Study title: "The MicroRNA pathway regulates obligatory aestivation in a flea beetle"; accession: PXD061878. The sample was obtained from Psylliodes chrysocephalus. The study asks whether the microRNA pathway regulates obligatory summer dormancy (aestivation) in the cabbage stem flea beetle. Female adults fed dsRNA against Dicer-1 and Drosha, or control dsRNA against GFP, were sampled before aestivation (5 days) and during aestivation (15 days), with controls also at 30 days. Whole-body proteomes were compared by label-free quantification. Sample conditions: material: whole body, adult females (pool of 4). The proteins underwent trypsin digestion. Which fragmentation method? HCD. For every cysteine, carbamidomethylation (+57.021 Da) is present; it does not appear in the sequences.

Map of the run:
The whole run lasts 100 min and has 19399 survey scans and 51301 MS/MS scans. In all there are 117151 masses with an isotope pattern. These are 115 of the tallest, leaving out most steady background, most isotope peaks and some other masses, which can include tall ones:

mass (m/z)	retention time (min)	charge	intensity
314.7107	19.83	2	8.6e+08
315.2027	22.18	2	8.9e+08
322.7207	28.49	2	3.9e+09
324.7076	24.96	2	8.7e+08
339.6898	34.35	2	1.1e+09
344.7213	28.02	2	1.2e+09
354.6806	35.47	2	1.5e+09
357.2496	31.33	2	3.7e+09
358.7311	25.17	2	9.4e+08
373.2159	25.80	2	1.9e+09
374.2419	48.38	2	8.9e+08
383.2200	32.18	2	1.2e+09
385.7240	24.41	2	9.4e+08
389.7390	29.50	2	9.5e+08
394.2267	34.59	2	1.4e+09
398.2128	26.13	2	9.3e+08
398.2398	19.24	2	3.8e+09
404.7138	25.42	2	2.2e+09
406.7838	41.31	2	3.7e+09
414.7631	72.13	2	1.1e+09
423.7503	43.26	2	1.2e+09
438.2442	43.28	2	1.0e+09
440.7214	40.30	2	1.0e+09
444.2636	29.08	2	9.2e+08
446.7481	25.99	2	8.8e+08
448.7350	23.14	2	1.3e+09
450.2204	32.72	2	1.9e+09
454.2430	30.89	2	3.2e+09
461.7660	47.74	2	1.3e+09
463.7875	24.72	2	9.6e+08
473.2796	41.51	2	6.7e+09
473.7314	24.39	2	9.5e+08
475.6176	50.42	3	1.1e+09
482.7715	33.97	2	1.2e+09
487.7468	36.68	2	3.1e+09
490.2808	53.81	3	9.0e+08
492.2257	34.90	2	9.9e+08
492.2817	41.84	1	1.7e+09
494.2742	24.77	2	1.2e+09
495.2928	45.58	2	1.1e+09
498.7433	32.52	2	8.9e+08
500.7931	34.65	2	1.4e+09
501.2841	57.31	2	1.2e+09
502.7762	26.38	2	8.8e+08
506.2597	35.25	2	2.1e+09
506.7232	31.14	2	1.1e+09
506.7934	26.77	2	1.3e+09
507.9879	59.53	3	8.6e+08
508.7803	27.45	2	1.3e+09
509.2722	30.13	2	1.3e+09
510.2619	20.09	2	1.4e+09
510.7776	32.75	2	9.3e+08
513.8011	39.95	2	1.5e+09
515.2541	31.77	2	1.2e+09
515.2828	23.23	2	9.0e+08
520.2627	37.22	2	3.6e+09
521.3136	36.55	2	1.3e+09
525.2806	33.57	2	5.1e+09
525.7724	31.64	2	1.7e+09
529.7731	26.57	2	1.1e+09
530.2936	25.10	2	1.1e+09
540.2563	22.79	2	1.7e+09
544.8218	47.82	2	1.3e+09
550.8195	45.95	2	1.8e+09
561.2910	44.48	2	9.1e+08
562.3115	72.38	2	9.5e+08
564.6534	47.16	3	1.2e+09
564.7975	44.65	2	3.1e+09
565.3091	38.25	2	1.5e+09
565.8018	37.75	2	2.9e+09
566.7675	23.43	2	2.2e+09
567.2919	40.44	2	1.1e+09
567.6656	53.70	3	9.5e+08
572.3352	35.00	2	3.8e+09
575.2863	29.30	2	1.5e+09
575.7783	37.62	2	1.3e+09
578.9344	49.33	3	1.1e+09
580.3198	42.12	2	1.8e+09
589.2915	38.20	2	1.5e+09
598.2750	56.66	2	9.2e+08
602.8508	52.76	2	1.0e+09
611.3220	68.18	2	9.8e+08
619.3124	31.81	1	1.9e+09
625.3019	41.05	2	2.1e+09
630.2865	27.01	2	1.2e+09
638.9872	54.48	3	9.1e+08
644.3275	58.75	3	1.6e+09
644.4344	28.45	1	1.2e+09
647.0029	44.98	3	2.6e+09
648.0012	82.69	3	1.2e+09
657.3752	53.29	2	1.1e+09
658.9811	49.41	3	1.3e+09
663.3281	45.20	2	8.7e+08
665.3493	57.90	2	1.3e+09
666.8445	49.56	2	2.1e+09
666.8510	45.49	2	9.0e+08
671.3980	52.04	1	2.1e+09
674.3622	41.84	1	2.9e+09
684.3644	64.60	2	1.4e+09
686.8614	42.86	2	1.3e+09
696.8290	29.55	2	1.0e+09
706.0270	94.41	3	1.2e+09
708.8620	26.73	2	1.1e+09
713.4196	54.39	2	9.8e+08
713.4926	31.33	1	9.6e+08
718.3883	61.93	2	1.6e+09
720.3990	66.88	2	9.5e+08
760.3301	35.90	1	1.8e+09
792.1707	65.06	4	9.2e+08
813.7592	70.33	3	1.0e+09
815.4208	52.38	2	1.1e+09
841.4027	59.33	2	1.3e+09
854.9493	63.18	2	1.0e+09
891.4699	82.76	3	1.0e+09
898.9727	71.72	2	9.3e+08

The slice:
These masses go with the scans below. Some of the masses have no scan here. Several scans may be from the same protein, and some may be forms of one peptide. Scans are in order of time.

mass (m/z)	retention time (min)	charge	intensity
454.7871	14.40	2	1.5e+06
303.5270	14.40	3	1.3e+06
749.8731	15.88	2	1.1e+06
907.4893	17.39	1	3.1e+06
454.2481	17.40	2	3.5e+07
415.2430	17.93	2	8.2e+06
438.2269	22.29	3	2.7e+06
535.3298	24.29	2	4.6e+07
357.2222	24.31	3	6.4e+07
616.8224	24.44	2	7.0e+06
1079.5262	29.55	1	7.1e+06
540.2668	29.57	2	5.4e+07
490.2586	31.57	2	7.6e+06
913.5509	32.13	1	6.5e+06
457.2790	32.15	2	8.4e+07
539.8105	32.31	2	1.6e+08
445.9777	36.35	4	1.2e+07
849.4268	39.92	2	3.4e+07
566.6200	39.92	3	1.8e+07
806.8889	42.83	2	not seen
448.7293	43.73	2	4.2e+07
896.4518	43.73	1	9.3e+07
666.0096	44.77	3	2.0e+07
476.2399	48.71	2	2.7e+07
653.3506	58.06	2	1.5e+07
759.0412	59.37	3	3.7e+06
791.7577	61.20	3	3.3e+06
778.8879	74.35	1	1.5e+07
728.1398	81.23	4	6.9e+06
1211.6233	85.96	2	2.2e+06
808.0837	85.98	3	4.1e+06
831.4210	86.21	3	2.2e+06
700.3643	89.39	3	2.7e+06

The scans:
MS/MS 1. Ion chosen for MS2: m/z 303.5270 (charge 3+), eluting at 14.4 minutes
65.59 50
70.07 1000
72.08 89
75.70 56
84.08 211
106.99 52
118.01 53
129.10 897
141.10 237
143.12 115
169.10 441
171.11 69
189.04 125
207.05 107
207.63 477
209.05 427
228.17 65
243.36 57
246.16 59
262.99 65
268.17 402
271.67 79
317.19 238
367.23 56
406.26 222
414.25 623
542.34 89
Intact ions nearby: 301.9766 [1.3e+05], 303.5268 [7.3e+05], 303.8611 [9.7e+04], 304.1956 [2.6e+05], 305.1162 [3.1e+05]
Fragment ions: 246.16 (y2+ +AR) | 317.19 (y3+ +A) | 414.25 (y4+ +P) | 207.63 (y4++) | 542.34 (y5+ +K) | 271.67 (y5++) | 406.26 (y8++ +AVV) | 169.10 (b2+ +PA) | 268.17 (b3+ +V) | 367.23 (b4+ +V) | 141.10 (a2+) | 143.12 (int. AV-CO) | 171.11 (int. AV) | 228.17 (int. VK) | 70.07 (immonium P) | 72.08 (immonium V) | 84.08 (immonium K-NH3)
Putative IDs:
1. PAVVKPAAR (confidence 99%)

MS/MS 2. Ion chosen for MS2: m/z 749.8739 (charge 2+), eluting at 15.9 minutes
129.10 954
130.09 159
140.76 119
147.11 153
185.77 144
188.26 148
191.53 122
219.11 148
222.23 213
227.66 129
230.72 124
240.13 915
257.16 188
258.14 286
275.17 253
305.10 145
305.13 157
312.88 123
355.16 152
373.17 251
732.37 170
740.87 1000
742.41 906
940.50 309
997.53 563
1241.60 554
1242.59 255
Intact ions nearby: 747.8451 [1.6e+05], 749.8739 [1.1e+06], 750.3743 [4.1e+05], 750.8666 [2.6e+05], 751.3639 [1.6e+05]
Fragment ions: 147.11 (y1+ +K) | 275.17 (y2+ +Q) | 742.41 (y7+) | 940.50 (y9+ +PT) | 997.53 (y10+ +G) | 1241.60 (y12+ +DE) | 258.14 (b2+ +EK) | 373.17 (b3+ +D) | 129.10 (y1-H2O+) | 130.09 (y1-NH3+) | 257.16 (y2-H2O+) | 240.13 (b2-H2O+) | 355.16 (b3-H2O+) | 740.87 (parent-H2O++)
Putative IDs:
1. EKDEGPTPGEAIQK (confidence 99%)

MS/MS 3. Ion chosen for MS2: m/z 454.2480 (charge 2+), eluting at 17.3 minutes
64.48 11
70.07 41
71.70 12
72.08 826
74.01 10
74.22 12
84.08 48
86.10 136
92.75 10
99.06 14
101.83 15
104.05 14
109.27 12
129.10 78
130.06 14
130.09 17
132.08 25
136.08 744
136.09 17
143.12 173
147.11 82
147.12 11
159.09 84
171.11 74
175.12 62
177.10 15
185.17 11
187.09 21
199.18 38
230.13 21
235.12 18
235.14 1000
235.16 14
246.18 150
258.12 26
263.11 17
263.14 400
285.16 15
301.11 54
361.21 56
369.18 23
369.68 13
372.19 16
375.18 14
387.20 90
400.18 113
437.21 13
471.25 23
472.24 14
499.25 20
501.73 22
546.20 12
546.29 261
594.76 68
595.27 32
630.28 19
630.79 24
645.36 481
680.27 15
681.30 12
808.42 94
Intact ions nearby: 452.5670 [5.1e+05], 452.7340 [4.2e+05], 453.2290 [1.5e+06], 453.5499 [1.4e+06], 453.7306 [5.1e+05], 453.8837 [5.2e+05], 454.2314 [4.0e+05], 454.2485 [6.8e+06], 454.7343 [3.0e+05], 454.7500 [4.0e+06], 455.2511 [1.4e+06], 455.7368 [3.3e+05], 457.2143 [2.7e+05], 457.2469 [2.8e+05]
Fragment ions: 147.11 (y1+ +K) | 246.18 (y2+ +V) | 361.21 (y3+ +D) | 546.29 (y5+ +GQ) | 645.36 (y6+ +V) | 808.42 (y7+ +Y) | 263.14 (b2+ +VY) | 129.10 (y1-H2O+) | 130.09 (y1-NH3+) | 471.25 (y4-H2O+) | 472.24 (y4-NH3+) | 235.14 (a2+) | 285.16 (int. VGQ) | 301.11 (int. GQD) | 400.18 (int. VGQD) | 72.08 (immonium V) | 84.08 (immonium K-NH3) | 136.08 (immonium Y)
Putative IDs:
1. VYVGQDVK (confidence 99%)

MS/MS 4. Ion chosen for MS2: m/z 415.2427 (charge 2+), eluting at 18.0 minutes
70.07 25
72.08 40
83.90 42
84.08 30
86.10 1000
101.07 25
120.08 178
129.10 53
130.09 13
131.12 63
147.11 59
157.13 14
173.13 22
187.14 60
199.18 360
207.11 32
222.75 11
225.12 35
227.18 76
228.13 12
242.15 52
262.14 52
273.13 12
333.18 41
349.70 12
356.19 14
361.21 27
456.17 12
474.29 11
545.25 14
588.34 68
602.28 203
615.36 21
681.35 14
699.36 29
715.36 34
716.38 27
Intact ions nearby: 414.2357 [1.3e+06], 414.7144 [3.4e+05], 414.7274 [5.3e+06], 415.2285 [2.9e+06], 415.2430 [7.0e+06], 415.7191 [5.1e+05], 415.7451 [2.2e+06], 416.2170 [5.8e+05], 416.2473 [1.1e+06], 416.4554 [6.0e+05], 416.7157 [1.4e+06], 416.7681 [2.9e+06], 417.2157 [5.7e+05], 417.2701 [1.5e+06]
Fragment ions: 147.11 (y1+ +K) | 262.14 (y2+ +D) | 361.21 (y3+ +V) | 474.29 (y4+ +L) | 588.34 (y5+ +N) | 242.15 (b2+ +IQ) | 356.19 (b3+ +N) | 129.10 (y1-H2O+) | 130.09 (y1-NH3+) | 699.36 (y6-NH3+) | 349.70 (y6-H2O++) | 225.12 (b2-NH3+) | 228.13 (int. NL) | 72.08 (immonium V) | 84.08 (immonium K-NH3) | 86.10 (immonium L/I) | 101.07 (immonium Q)
Putative IDs:
1. IQNLVDK (confidence 99%)

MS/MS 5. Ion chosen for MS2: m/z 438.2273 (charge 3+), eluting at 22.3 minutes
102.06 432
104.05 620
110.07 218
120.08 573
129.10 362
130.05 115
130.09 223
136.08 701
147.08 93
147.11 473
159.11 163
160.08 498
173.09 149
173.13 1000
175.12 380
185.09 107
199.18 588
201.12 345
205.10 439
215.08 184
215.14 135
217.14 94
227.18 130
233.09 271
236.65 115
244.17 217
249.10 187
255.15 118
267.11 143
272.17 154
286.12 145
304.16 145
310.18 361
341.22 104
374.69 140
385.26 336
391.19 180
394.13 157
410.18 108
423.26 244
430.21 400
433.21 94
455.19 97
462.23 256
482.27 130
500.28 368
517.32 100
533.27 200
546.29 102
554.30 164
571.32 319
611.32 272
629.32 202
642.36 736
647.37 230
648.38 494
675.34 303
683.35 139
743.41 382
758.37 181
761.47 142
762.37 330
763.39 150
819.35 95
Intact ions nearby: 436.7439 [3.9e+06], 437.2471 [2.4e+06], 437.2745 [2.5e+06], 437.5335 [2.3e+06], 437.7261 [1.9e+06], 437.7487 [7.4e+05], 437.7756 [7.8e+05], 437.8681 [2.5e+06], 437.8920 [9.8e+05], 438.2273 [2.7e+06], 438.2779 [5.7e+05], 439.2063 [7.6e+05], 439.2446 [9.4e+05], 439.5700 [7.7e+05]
Fragment ions: 147.11 (y1+ +K) | 310.18 (y2+ +Y) | 423.26 (y3+ +L) | 554.30 (y4+ +M) | 683.35 (y5+ +E) | 500.28 (b4+) | 629.32 (b5+ +E) | 758.37 (b6+ +E) | 129.10 (y1-H2O+) | 130.09 (y1-NH3+) | 147.08 (y2-NH3++) | 482.27 (b4-H2O+) | 611.32 (b5-H2O+) | 102.06 (immonium E) | 104.05 (immonium M) | 136.08 (immonium Y)
Putative IDs:
1. LRETEEMLYK picked at isotope +1 (confidence 99%)

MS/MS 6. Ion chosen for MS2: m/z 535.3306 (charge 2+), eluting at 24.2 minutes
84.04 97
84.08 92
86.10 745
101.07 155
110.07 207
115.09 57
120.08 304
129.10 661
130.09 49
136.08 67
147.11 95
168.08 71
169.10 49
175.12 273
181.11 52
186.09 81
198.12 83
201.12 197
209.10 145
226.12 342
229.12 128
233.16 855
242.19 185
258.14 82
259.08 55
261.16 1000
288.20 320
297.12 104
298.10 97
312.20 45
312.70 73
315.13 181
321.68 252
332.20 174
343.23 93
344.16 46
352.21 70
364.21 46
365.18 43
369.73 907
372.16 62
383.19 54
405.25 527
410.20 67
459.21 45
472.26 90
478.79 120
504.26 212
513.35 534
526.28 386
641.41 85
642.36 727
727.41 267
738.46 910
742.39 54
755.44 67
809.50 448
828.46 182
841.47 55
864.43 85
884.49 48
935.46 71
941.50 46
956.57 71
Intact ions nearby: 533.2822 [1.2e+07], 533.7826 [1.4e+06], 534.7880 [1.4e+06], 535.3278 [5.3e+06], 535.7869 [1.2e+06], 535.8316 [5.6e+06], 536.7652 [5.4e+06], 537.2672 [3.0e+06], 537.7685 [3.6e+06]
Fragment ions: 175.12 (y1+ +R) | 513.35 (y4+ +PLK) | 641.41 (y5+ +Q) | 738.46 (y6+ +P) | 369.73 (y6++) | 809.50 (y7+ +A) | 405.25 (y7++) | 956.57 (y8+ +F) | 478.79 (y8++) | 261.16 (b2+ +LF) | 332.20 (b3+ +A) | 312.70 (y5-NH3++) | 233.16 (a2+) | 169.10 (int. AP) | 198.12 (int. PQ-CO) | 226.12 (int. PQ) | 242.19 (int. LK) | 84.04 (immonium Q-NH3) | 84.08 (immonium K-NH3) | 86.10 (immonium L/I) | 101.07 (immonium Q) | 120.08 (immonium F)
Putative IDs:
1. LFAPQPLKR (confidence 98%)

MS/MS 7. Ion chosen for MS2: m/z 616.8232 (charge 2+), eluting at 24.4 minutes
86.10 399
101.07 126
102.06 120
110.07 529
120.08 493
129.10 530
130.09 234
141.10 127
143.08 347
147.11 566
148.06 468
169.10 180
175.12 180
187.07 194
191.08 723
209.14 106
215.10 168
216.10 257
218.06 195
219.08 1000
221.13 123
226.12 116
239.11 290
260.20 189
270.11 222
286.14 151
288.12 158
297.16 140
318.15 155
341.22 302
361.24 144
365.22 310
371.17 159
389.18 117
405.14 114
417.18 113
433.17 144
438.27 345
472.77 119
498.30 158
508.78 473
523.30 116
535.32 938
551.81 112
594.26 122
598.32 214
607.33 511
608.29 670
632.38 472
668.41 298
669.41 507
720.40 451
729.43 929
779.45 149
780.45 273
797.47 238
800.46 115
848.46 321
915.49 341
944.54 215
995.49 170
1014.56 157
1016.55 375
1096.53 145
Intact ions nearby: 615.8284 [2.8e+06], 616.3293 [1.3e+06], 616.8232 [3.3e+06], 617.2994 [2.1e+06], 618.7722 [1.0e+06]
Fragment ions: 147.11 (y1+ +K) | 341.22 (y3+ +PP) | 438.27 (y4+ +P) | 535.32 (y5+ +P) | 632.38 (y6+ +P) | 729.43 (y7+ +P) | 365.22 (y7++) | 800.46 (y8+ +A) | 915.49 (y9+ +D) | 1014.56 (y10+ +V) | 219.08 (b2+ +SM) | 318.15 (b3+ +V) | 433.17 (b4+ +D) | 129.10 (y1-H2O+) | 130.09 (y1-NH3+) | 191.08 (a2+) | 286.14 (int. VDA)
Putative IDs:
1. SMVDAPPPPPPK (confidence 99%)

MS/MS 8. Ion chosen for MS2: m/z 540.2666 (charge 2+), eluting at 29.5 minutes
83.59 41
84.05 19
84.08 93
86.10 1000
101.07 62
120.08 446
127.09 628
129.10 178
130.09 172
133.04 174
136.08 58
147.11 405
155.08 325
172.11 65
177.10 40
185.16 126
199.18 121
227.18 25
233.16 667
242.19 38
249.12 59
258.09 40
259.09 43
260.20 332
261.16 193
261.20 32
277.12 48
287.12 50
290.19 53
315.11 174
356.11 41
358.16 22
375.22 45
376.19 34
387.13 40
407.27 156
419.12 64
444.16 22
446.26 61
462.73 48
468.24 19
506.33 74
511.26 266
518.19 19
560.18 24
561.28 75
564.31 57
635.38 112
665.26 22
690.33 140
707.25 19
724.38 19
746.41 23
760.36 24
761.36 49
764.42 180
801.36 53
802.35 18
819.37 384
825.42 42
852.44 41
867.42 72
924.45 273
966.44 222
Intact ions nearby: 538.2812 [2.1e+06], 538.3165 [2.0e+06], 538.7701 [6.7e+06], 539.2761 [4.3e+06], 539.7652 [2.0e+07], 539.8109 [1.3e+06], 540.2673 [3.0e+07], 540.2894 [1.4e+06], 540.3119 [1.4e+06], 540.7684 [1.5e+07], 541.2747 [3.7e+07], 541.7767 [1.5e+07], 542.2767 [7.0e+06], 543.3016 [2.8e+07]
Fragment ions: 147.11 (y1+ +K) | 260.20 (y2+ +L) | 375.22 (y3+ +D) | 446.26 (y4+ +A) | 561.28 (y5+ +D) | 690.33 (y6+ +E) | 819.37 (y7+ +E) | 966.44 (y8+ +F) | 261.16 (b2+ +IF) | 129.10 (y1-H2O+) | 130.09 (y1-NH3+) | 242.19 (y2-H2O+) | 801.36 (y7-H2O+) | 802.35 (y7-NH3+) | 233.16 (a2+) | 249.12 (int. FE-CO) | 259.09 (int. EE) | 277.12 (int. FE) | 84.05 (immonium E-H2O) | 84.08 (immonium K-NH3) | 86.10 (immonium L/I) | 120.08 (immonium F)
Putative IDs:
1. IFEEDADLK (confidence 99%)

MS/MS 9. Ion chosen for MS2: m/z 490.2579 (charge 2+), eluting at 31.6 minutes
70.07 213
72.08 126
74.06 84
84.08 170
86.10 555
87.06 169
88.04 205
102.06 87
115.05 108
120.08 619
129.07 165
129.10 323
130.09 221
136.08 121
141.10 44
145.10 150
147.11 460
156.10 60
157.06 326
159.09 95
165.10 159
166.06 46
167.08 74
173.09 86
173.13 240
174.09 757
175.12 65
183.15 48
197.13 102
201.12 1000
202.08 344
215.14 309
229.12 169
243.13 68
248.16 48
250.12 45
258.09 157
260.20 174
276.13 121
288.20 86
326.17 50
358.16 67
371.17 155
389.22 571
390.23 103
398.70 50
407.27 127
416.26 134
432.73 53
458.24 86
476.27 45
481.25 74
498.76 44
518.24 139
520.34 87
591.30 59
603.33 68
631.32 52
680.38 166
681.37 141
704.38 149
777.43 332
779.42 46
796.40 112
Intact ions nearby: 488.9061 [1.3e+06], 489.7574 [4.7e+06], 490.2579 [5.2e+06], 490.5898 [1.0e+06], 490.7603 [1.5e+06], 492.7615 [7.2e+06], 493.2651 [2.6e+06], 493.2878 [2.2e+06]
Fragment ions: 147.11 (y1+ +K) | 260.20 (y2+ +I) | 476.27 (y4+ +SE) | 591.30 (y5+ +D) | 704.38 (y6+ +I) | 276.13 (b2+ +FQ) | 389.22 (b3+ +I) | 129.10 (y1-H2O+) | 130.09 (y1-NH3+) | 84.08 (immonium K-NH3) | 86.10 (immonium L/I) | 88.04 (immonium D) | 102.06 (immonium E) | 120.08 (immonium F)
Putative IDs:
1. FQIDSEIK (confidence 75%)
2. NSPCIFLK picked at isotope +1 (confidence 15%)

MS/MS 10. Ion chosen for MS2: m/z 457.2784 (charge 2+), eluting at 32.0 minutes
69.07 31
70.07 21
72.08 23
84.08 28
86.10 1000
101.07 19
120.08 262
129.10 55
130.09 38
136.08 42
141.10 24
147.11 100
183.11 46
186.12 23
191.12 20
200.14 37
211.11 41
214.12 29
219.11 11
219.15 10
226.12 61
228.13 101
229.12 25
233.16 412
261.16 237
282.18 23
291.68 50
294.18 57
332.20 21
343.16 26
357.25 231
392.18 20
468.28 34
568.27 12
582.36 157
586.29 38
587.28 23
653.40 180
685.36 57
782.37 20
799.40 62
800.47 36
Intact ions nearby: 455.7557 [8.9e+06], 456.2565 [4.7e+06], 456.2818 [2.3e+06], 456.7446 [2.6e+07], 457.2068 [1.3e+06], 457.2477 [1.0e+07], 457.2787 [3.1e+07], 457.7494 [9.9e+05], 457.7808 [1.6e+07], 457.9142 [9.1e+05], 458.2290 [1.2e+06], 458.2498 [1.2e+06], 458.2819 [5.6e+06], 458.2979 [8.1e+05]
Compared with scan 6, the neutral mass is about 156.10 Da lighter. The peaks in common include scan 6's b2+ and b3+. Shifted by that mass, divided by the ion's charge: that scan's y4+ to 357.25 (y3+ here), y6+ to 582.36 (y5+ here), y6++ to 291.68 (y5++ here), y7+ to 653.40 (y6+ here), y8+ to 800.47 (y7+ here).
Fragment ions: 147.11 (y1+ +K) | 357.25 (y3+ +PL) | 582.36 (y5+ +PQ) | 291.68 (y5++) | 653.40 (y6+ +A) | 800.47 (y7+ +F) | 261.16 (b2+ +LF) | 332.20 (b3+ +A) | 129.10 (y1-H2O+) | 130.09 (y1-NH3+) | 468.28 (y4-NH3+) | 233.16 (a2+) | 191.12 (int. FA-CO) | 219.11 (int. FA) | 226.12 (int. PQ) | 70.07 (immonium P) | 84.08 (immonium K-NH3) | 86.10 (immonium L/I) | 101.07 (immonium Q) | 120.08 (immonium F)
Putative IDs:
1. LFAPQPLK (confidence 99%)

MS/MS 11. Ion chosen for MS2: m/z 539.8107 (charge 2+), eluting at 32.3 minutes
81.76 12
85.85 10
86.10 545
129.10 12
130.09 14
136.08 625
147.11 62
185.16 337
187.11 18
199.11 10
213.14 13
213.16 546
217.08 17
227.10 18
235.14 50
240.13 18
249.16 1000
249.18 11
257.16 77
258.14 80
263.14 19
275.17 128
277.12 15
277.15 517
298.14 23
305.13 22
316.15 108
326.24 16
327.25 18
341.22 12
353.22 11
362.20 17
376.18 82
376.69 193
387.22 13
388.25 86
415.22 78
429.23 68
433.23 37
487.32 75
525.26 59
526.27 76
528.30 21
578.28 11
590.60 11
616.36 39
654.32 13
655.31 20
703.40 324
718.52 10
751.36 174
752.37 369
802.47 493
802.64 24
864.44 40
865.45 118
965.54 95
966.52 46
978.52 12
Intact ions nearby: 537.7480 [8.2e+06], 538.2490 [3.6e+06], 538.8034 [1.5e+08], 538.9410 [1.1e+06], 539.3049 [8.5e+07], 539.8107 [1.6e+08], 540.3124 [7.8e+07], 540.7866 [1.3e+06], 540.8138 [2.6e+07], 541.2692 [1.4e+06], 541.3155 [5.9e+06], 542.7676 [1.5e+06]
Fragment ions: 147.11 (y1+ +K) | 275.17 (y2+ +Q) | 388.25 (y3+ +I) | 487.32 (y4+ +V) | 616.36 (y5+ +E) | 703.40 (y6+ +S) | 802.47 (y7+ +V) | 965.54 (y8+ +Y) | 277.15 (b2+ +LY) | 129.10 (y1-H2O+) | 130.09 (y1-NH3+) | 257.16 (y2-H2O+) | 258.14 (y2-NH3+) | 249.16 (a2+) | 185.16 (int. VI-CO) | 187.11 (int. VS) | 213.16 (int. VI) | 217.08 (int. SE) | 235.14 (int. YV-CO) | 263.14 (int. YV) | 298.14 (int. VSE-H2O) | 316.15 (int. VSE) | 341.22 (int. VIQ) | 415.22 (int. VSEV) | 429.23 (int. SEVI) | 86.10 (immonium L/I) | 136.08 (immonium Y)
Putative IDs:
1. LYVSEVIQK (confidence 99%)

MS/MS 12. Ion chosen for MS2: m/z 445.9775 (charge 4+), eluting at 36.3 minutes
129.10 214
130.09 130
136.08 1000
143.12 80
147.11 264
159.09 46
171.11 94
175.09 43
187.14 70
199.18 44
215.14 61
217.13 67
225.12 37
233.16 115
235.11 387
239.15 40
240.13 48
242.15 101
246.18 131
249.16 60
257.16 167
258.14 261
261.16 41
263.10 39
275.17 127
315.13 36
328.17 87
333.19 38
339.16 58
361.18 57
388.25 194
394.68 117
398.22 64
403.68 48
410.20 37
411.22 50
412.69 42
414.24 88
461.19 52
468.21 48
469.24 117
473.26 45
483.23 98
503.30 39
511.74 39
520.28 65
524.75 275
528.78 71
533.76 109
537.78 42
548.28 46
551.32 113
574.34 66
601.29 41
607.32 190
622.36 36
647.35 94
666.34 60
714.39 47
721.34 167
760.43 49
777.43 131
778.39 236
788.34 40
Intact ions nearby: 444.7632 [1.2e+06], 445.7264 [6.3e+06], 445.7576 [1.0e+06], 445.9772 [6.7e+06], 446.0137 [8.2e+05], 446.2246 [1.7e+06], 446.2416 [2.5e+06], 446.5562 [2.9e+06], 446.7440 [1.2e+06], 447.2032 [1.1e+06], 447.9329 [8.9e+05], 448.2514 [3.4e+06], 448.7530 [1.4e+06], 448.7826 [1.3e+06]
Fragment ions: 147.11 (y1+ +K) | 275.17 (y2+ +Q) | 388.25 (y3+ +I) | 551.32 (y4+ +Y) | 261.16 (b2+ +IF) | 398.22 (b3+ +H) | 721.34 (b6+ +ADH) | 483.23 (b8++ +PF) | 533.76 (b9++ +T) | 129.10 (y1-H2O+) | 130.09 (y1-NH3+) | 257.16 (y2-H2O+) | 258.14 (y2-NH3+) | 524.75 (b9-H2O++) | 233.16 (a2+) | 242.15 (int. IQ) | 461.19 (int. HADH) | 136.08 (immonium Y)
Putative IDs:
1. IFHADHPFTYYIQK picked at isotope +1 (confidence 99%)

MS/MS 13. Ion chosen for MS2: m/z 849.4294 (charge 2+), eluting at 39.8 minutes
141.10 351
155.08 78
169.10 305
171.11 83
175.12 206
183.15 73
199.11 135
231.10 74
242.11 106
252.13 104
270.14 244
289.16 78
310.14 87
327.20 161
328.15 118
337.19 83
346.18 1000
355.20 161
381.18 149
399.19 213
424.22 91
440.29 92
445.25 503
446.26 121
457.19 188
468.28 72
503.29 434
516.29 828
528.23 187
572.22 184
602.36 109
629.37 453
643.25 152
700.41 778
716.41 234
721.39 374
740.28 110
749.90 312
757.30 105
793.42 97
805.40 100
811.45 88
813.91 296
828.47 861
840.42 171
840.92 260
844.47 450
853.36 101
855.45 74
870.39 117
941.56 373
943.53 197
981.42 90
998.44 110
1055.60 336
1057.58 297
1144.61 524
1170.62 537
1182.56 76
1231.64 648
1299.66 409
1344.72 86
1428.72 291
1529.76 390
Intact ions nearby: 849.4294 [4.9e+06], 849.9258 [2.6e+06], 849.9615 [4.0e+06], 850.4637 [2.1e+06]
Fragment ions: 175.12 (y1+ +R) | 289.16 (y2+ +N) | 346.18 (y3+ +G) | 445.25 (y4+ +V) | 516.29 (y5+ +A) | 629.37 (y6+ +L) | 700.41 (y7+ +A) | 828.47 (y8+ +Q) | 941.56 (y9+ +L) | 1055.60 (y10+ +N) | 1170.62 (y11+ +D) | 1299.66 (y12+ +E) | 1428.72 (y13+ +E) | 1529.76 (y14+ +T) | 813.91 (y15++ +P) | 169.10 (b2+ +AP) | 270.14 (b3+ +T) | 399.19 (b4+ +E) | 528.23 (b5+ +E) | 643.25 (b6+ +D) | 757.30 (b7+ +N) | 870.39 (b8+ +L) | 998.44 (b9+ +Q) | 1182.56 (b11+ +AL) | 811.45 (y8-NH3+) | 805.40 (y15-NH3++) | 252.13 (b3-H2O+) | 381.18 (b4-H2O+) | 740.28 (b7-NH3+) | 853.36 (b8-NH3+) | 981.42 (b9-NH3+) | 141.10 (a2+) | 840.42 (parent-H2O++) | 840.92 (parent-NH3++) | 171.11 (int. AV) | 199.11 (int. PT) | 231.10 (int. TE) | 310.14 (int. PTE-H2O) | 328.15 (int. PTE) | 457.19 (int. PTEE) | 572.22 (int. PTEED)
Putative IDs:
1. APTEEDNLQALAVGNR (confidence 99%)

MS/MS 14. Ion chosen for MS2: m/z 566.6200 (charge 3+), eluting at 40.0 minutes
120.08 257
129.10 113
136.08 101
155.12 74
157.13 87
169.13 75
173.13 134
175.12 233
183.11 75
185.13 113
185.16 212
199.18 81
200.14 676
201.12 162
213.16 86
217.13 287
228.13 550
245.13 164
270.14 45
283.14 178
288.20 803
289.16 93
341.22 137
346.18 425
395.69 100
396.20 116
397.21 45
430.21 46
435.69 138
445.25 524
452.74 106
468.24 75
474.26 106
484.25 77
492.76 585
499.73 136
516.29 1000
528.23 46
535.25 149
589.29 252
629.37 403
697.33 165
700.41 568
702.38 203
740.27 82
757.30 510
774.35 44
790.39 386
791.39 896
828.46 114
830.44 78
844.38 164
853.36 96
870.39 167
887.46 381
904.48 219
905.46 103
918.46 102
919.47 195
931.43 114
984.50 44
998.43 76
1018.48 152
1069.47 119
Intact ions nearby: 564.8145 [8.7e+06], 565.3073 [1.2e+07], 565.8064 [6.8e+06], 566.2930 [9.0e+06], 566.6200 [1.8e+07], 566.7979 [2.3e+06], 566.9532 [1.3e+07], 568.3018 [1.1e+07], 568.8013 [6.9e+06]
Same neutral mass as scan 13, in a different charge state and at about the same time. The peaks in common include scan 13's y1+, y2+, y3+, y4+, y5+, y6+, y7+ and y8+.
Fragment ions: 175.12 (y1+ +R) | 289.16 (y2+ +N) | 346.18 (y3+ +G) | 445.25 (y4+ +V) | 516.29 (y5+ +A) | 629.37 (y6+ +L) | 700.41 (y7+ +A) | 828.46 (y8+ +Q) | 270.14 (b3+ +APT) | 528.23 (b5+ +EE) | 757.30 (b7+ +DN) | 870.39 (b8+ +L) | 998.43 (b9+ +Q) | 1069.47 (b10+ +A) | 740.27 (b7-NH3+) | 853.36 (b8-NH3+) | 228.13 (int. AVG) | 341.22 (int. LAVG)
Putative IDs:
1. APTEEDNLQALAVGNR (confidence 99%)

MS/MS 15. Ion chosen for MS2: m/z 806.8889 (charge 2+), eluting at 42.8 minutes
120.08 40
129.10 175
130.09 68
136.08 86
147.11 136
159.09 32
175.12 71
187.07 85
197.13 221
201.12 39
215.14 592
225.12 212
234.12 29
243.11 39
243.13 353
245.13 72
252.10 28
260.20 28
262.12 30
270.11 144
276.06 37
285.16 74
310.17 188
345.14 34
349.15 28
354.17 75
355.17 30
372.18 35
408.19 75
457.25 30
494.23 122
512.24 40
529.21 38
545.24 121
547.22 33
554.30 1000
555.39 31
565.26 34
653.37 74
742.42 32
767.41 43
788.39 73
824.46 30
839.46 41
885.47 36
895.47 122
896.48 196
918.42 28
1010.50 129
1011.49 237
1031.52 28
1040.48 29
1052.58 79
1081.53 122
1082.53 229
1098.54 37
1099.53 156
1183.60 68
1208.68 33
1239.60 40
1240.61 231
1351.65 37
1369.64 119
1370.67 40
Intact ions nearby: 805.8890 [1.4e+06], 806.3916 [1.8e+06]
Fragment ions: 147.11 (y1+ +K) | 824.46 (y7+) | 1052.58 (y9+ +DI) | 276.06 (b2+ +DC) | 129.10 (y1-H2O+) | 130.09 (y1-NH3+) | 201.12 (y2-NH3+)
Putative IDs:
1. DCEGVDILEHVQAK (confidence 75%)
Probably co-isolated: ELEGTADGANVPFYK, 2+, precursor 805.89. Ions: 243.13 (b2+) | 310.17 (y2+) | 372.18 (b3+) | 554.30 (y4+) | 767.41 (y6+) | 895.47 (y8+) | 1010.50 (y9+) | 1081.53 (y10+) | 1239.60 (y12+)

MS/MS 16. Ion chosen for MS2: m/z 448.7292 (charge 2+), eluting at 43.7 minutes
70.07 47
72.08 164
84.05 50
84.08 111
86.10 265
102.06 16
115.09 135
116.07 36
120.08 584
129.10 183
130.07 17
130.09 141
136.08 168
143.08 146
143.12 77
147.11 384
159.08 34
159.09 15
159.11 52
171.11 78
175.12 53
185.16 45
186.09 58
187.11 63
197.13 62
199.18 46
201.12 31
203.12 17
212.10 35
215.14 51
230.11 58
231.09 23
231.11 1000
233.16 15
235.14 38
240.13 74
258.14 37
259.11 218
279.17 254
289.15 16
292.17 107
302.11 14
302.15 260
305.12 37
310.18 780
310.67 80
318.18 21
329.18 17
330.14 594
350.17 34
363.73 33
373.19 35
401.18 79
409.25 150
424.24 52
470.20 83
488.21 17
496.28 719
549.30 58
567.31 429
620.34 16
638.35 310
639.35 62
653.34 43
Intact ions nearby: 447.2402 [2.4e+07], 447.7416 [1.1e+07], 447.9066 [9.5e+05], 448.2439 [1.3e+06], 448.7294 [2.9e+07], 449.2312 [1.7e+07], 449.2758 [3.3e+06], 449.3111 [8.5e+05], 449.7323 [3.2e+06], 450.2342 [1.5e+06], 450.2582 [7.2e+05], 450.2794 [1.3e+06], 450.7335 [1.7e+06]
Fragment ions: 147.11 (y1+ +K) | 310.18 (y2+ +Y) | 409.25 (y3+ +V) | 496.28 (y4+ +S) | 567.31 (y5+ +A) | 638.35 (y6+ +A) | 259.11 (b2+ +[Gln->pyro-Glu]-QF) | 330.14 (b3+ +A) | 401.18 (b4+ +A) | 488.21 (b5+ +S) | 129.10 (y1-H2O+) | 130.09 (y1-NH3+) | 292.17 (y2-H2O+) | 549.30 (y5-H2O+) | 620.34 (y6-H2O+) | 310.67 (y6-H2O++) | 470.20 (b5-H2O+) | 84.05 (a1+) | 231.11 (a2+) | 302.15 (a3+) | 373.19 (a4+) | 115.09 (int. AA-CO) | 143.08 (int. AA) | 159.08 (int. AS) | 159.11 (int. SV-CO) | 187.11 (int. SV) | 212.10 (int. AAS-H2O) | 230.11 (int. AAS) | 240.13 (int. ASV-H2O) | 258.14 (int. ASV) | 329.18 (int. AASV) | 350.17 (int. SVY) | 72.08 (immonium V) | 84.08 (immonium K-NH3) | 120.08 (immonium F) | 136.08 (immonium Y)
Putative IDs:
1. [Gln->pyro-Glu]-QFAASVYK (confidence 99%)

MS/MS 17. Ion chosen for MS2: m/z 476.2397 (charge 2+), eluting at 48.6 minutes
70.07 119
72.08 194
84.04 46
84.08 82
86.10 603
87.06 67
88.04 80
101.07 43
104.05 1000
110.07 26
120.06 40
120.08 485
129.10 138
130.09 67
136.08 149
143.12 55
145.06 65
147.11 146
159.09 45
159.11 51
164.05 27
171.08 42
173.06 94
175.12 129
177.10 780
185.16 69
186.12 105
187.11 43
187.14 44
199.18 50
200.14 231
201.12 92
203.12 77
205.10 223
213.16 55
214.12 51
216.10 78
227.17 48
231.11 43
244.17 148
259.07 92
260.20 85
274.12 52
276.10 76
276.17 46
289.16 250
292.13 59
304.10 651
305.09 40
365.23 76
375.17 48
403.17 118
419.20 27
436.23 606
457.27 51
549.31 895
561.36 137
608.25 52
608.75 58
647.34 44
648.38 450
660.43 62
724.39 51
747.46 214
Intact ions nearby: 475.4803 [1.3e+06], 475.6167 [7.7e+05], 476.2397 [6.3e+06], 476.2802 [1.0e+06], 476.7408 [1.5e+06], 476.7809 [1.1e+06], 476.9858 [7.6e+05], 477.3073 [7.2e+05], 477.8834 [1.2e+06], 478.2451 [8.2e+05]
Fragment ions: 175.12 (y1+ +R) | 289.16 (y3+ +GG) | 436.23 (y4+ +F) | 549.31 (y5+ +L) | 648.38 (y6+ +V) | 173.06 (b2+ +N[Deamidated]G) | 304.10 (b3+ +M) | 403.17 (b4+ +V) | 419.20 (y4-NH3+) | 88.04 (a1+) | 145.06 (a2+) | 276.10 (a3+) | 375.17 (a4+) | 177.10 (int. FG-CO) | 185.16 (int. VL-CO) | 203.12 (int. MV-CO) | 205.10 (int. FG) | 213.16 (int. VL) | 231.11 (int. MV) | 72.08 (immonium V) | 86.10 (immonium L/I) | 104.05 (immonium M) | 120.08 (immonium F)
Putative IDs:
1. N[Deamidated]GMVLFGGR (confidence 98%)

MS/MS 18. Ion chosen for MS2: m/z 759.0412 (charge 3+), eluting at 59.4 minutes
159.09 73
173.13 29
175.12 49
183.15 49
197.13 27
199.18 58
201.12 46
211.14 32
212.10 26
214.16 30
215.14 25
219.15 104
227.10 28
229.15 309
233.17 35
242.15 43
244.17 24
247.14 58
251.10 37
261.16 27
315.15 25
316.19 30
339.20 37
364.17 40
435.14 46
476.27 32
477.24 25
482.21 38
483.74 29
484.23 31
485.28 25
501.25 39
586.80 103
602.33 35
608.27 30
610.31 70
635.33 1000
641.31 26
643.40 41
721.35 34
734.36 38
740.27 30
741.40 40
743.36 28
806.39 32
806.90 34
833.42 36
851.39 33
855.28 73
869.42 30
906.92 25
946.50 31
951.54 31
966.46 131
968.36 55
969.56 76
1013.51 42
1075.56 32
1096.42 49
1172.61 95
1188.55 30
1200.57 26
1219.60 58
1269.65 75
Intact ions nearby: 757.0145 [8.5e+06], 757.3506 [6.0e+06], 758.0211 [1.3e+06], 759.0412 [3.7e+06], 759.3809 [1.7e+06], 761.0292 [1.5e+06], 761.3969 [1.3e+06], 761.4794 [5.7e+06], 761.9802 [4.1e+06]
Fragment ions: 175.12 (y1+ +R) | 740.27 (y5+) | 855.28 (y6+ +D) | 968.36 (y7+ +L) | 1096.42 (y8+ +Q) | 721.35 (y18+++) | 969.56 (b9+) | 485.28 (b9++) | 951.54 (b9-H2O+) | 476.27 (b9-H2O++)
Putative IDs:
1. IGFRPPTLSPIQLDMNCCR (confidence 90%)

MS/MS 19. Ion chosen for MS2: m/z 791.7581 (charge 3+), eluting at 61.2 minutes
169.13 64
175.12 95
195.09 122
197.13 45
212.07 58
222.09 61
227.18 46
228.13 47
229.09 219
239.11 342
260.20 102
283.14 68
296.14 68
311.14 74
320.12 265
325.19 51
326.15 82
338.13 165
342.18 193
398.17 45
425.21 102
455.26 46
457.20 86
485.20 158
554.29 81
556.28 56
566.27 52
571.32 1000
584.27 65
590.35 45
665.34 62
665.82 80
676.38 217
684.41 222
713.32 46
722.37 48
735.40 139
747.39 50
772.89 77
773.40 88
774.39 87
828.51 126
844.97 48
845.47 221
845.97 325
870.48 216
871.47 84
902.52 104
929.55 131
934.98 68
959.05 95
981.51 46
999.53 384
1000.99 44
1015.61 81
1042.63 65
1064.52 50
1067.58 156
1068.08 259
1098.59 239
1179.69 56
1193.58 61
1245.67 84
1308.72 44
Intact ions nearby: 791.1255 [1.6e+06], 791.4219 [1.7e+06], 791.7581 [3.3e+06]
Fragment ions: none made
Putative IDs: no confident match

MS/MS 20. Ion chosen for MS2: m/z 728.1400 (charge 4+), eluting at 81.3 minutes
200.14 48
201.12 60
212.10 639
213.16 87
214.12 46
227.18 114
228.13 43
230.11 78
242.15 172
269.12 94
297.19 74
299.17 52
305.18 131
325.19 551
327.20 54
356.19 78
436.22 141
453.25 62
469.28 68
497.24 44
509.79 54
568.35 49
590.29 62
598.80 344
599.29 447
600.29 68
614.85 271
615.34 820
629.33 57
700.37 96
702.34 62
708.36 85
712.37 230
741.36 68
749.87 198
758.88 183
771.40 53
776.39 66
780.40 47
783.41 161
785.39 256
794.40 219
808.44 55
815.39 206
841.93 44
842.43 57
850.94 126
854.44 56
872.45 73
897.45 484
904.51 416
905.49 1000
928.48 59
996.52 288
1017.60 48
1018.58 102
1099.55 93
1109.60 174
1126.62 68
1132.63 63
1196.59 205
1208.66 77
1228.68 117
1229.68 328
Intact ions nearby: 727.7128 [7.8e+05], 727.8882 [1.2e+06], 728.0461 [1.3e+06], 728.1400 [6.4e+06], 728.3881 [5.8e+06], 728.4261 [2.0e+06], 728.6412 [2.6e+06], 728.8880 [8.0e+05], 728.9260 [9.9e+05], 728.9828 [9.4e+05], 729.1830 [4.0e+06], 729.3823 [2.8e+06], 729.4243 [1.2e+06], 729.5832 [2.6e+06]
Fragment ions: 305.18 (y3+ +SAK) | 436.22 (y4+ +M) | 712.37 (y6+ +LY) | 783.41 (y7+ +A) | 897.45 (y8+ +N) | 996.52 (y9+ +V) | 1109.60 (y10+ +L) | 1208.66 (y11+ +V) | 242.15 (b2+ +IQ) | 356.19 (b3+ +N) | 469.28 (b4+ +L) | 1126.62 (b10+) | 708.36 (b13++ +SSD) | 758.88 (b14++ +T) | 794.40 (b15++ +A) | 850.94 (b16++ +L) | 200.14 (y2-H2O+) | 201.12 (y2-NH3+) | 749.87 (b14-H2O++) | 785.39 (b15-H2O++) | 841.93 (b16-H2O++) | 842.43 (b16-NH3++) | 213.16 (int. LV) | 214.12 (int. VN) | 228.13 (int. NL) | 299.17 (int. NAL) | 327.20 (int. NLV)
Putative IDs:
1. IQNLVDKDSLSSDTALVLVNALYMSAK picked at isotope +1 (confidence 99%)

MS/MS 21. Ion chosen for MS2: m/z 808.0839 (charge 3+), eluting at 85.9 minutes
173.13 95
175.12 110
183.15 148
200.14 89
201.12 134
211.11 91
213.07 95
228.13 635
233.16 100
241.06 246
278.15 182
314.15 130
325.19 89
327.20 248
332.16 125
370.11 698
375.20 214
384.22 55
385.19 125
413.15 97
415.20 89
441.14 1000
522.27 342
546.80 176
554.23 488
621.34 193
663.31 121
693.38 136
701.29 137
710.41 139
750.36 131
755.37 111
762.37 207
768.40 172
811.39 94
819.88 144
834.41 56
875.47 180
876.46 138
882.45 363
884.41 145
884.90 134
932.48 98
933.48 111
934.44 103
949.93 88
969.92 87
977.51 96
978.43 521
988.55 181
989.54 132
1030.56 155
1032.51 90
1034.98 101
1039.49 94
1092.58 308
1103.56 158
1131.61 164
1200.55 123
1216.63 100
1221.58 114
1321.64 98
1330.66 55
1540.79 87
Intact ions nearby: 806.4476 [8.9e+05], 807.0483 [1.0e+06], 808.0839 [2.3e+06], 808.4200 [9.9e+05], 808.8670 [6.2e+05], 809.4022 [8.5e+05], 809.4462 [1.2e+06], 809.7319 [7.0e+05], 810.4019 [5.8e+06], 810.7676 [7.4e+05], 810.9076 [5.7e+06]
Fragment ions: 375.20 (y4+) | 522.27 (y5+ +F) | 621.34 (y6+ +V) | 768.40 (y7+ +F) | 882.45 (y8+ +N) | 1092.58 (y10+ +PL) | 546.80 (y10++) | 1321.64 (y12+ +DN) | 228.13 (b2+ +LN) | 327.20 (b3+ +V) | 710.41 (b7+) | 1216.63 (b11+) | 1330.66 (b12+ +N) | 1540.79 (b14+ +PL) | 211.11 (b2-NH3+) | 200.14 (a2+) | 325.19 (int. NPL) | 384.22 (int. NVLG)
Putative IDs:
1. LNVLGNVYEVDNPLNFVFGGNK (confidence 99%)

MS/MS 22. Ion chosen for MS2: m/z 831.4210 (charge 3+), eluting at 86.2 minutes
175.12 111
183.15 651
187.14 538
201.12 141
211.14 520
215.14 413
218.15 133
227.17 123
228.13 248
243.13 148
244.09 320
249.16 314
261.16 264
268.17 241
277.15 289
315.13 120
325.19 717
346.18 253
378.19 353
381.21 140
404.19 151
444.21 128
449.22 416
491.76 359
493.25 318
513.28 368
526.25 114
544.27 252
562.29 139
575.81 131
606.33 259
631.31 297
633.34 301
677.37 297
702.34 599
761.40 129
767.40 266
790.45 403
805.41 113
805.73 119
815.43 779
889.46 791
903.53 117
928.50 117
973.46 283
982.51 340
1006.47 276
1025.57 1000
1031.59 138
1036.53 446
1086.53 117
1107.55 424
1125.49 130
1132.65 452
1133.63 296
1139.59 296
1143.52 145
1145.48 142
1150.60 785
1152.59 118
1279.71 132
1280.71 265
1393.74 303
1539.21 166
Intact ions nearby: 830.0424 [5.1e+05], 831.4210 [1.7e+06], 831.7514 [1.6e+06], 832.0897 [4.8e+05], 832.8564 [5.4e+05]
Fragment ions: 381.21 (y3+ +FSK) | 544.27 (y4+ +Y) | 631.31 (y5+ +S) | 702.34 (y6+ +A) | 815.43 (y7+ +L) | 928.50 (y8+ +L) | 1025.57 (y9+ +P) | 513.28 (y9++) | 1139.59 (y10+ +N) | 277.15 (b2+ +LY) | 767.40 (b6+) | 1143.52 (b9+ +CDT) | 1125.49 (b9-H2O+) | 249.16 (a2+) | 325.19 (int. PLN)
Putative IDs:
1. LYTFLECDTPLNPLLASYFSK (confidence 99%)

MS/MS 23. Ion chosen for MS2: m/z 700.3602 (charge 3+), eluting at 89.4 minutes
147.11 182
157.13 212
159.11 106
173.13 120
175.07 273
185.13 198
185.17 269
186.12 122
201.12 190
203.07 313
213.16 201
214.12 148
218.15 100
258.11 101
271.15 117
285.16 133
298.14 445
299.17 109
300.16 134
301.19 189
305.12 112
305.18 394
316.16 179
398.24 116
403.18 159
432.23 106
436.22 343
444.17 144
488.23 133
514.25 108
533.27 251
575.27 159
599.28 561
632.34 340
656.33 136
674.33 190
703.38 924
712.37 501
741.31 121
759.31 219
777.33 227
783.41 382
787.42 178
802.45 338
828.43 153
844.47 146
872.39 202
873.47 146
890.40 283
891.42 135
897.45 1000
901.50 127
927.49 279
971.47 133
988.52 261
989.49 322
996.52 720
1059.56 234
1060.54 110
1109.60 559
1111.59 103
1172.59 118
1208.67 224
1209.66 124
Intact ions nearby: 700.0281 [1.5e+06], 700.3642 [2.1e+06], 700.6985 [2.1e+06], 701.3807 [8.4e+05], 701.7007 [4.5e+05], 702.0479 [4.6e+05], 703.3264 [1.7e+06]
Fragment ions: 147.11 (y1+ +K) | 218.15 (y2+ +A) | 305.18 (y3+ +S) | 436.22 (y4+ +M) | 599.28 (y5+ +Y) | 712.37 (y6+ +L) | 783.41 (y7+ +A) | 897.45 (y8+ +N) | 996.52 (y9+ +V) | 1109.60 (y10+ +L) | 1208.67 (y11+ +V) | 203.07 (b2+ +DS) | 403.18 (b4+ +LS) | 777.33 (b8+) | 890.40 (b9+ +L) | 201.12 (y2-NH3+) | 298.14 (b3-H2O+) | 759.31 (b8-H2O+) | 872.39 (b9-H2O+) | 971.47 (b10-H2O+) | 175.07 (a2+) | 157.13 (int. AL-CO) | 185.13 (int. AL) | 185.17 (int. LV-CO) | 186.12 (int. VN-CO) | 213.16 (int. LV) | 214.12 (int. VN) | 285.16 (int. VNA) | 299.17 (int. NAL) | 398.24 (int. LVNA)
Putative IDs:
1. DSLSSDTALVLVNALYMSAK picked at isotope +1 (confidence 99%)

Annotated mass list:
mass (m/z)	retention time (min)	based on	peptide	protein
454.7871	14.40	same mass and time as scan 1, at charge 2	PAVVKPAAR	Charged multivesicular body protein 4b (A0A9P0D8J9)
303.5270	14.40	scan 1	PAVVKPAAR	Charged multivesicular body protein 4b (A0A9P0D8J9)
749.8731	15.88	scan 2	EKDEGPTPGEAIQK	Charged multivesicular body protein 4b (A0A9P0D8J9)
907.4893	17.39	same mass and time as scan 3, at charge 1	VYVGQDVK	Serpin domain-containing protein (A0A9P0GEL1)
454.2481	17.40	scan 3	VYVGQDVK	Serpin domain-containing protein (A0A9P0GEL1)
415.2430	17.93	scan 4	IQNLVDK	Serpin domain-containing protein (A0A9P0GEL1)
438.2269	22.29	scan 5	LRETEEMLYK picked at isotope +1	Charged multivesicular body protein 4b (A0A9P0D8J9)
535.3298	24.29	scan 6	LFAPQPLKR	Serpin domain-containing protein (A0A9P0GEL1)
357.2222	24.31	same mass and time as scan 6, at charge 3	LFAPQPLKR	Serpin domain-containing protein (A0A9P0GEL1)
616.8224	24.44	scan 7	SMVDAPPPPPPK	Serpin domain-containing protein (A0A9P0GEL1)
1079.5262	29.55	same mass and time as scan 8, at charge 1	IFEEDADLK	Serpin domain-containing protein (A0A9P0GEL1)
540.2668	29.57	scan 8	IFEEDADLK	Serpin domain-containing protein (A0A9P0GEL1)
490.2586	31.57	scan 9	FQIDSEIK (uncertain)	Serpin domain-containing protein (A0A9P0GEL1), if the peptide is right
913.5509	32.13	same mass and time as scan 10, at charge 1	LFAPQPLK	Serpin domain-containing protein (A0A9P0GEL1)
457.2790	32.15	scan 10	LFAPQPLK	Serpin domain-containing protein (A0A9P0GEL1)
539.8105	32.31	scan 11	LYVSEVIQK	Serpin domain-containing protein (A0A9P0GEL1)
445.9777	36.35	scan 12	IFHADHPFTYYIQK picked at isotope +1	Serpin domain-containing protein (A0A9P0GEL1)
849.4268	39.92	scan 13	APTEEDNLQALAVGNR	Serpin domain-containing protein (A0A9P0GEL1)
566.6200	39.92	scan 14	APTEEDNLQALAVGNR	Serpin domain-containing protein (A0A9P0GEL1)
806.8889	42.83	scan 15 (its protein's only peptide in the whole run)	DCEGVDILEHVQAK (uncertain)	furin (A0A9P0CJK9), if the peptide is right (rests on one peptide)
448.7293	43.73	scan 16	[Gln->pyro-Glu]-QFAASVYK	Serpin domain-containing protein (A0A9P0GEL1)
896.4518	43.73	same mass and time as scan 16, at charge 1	[Gln->pyro-Glu]-QFAASVYK	Serpin domain-containing protein (A0A9P0GEL1)
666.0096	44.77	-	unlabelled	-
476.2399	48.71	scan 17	N[Deamidated]GMVLFGGR	a variant or close relative of Serpin domain-containing protein (A0A9P0GEL1)
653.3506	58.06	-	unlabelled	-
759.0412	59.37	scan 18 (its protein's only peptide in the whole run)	IGFRPPTLSPIQLDMNCCR	Transmembrane protein 65 (A0A9P0CMC4) (rests on one peptide)
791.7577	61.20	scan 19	unlabelled	-
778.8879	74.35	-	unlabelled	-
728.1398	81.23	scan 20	IQNLVDKDSLSSDTALVLVNALYMSAK picked at isotope +1	Serpin domain-containing protein (A0A9P0GEL1)
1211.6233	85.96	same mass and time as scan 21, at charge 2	LNVLGNVYEVDNPLNFVFGGNK	Uncharacterized protein (A0A9P0CLM9)
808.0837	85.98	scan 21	LNVLGNVYEVDNPLNFVFGGNK	Uncharacterized protein (A0A9P0CLM9)
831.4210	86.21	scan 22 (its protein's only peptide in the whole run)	LYTFLECDTPLNPLLASYFSK	Serine/threonine-protein phosphatase 6 regulatory subunit 3 (A0A9P0CJE1) (rests on one peptide)
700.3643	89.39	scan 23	DSLSSDTALVLVNALYMSAK picked at isotope +1	Serpin domain-containing protein (A0A9P0GEL1)

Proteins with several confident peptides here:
- Scans 1, 2 and 5: 3 peptides of Charged multivesicular body protein 4b (PSYICH_LOCUS11995, A0A9P0D8J9). These scans cover residues 12-35 and 197-205 of its 221 residues.
- Scans 3, 4, 6, 7, 8, 10, 11, 12, 13, 14, 16, 17, 20 and 23: 13 peptides of Serpin domain-containing protein (PSYICH_LOCUS9329, A0A9P0GEL1) or of its close relatives. Scan 9 may belong here too.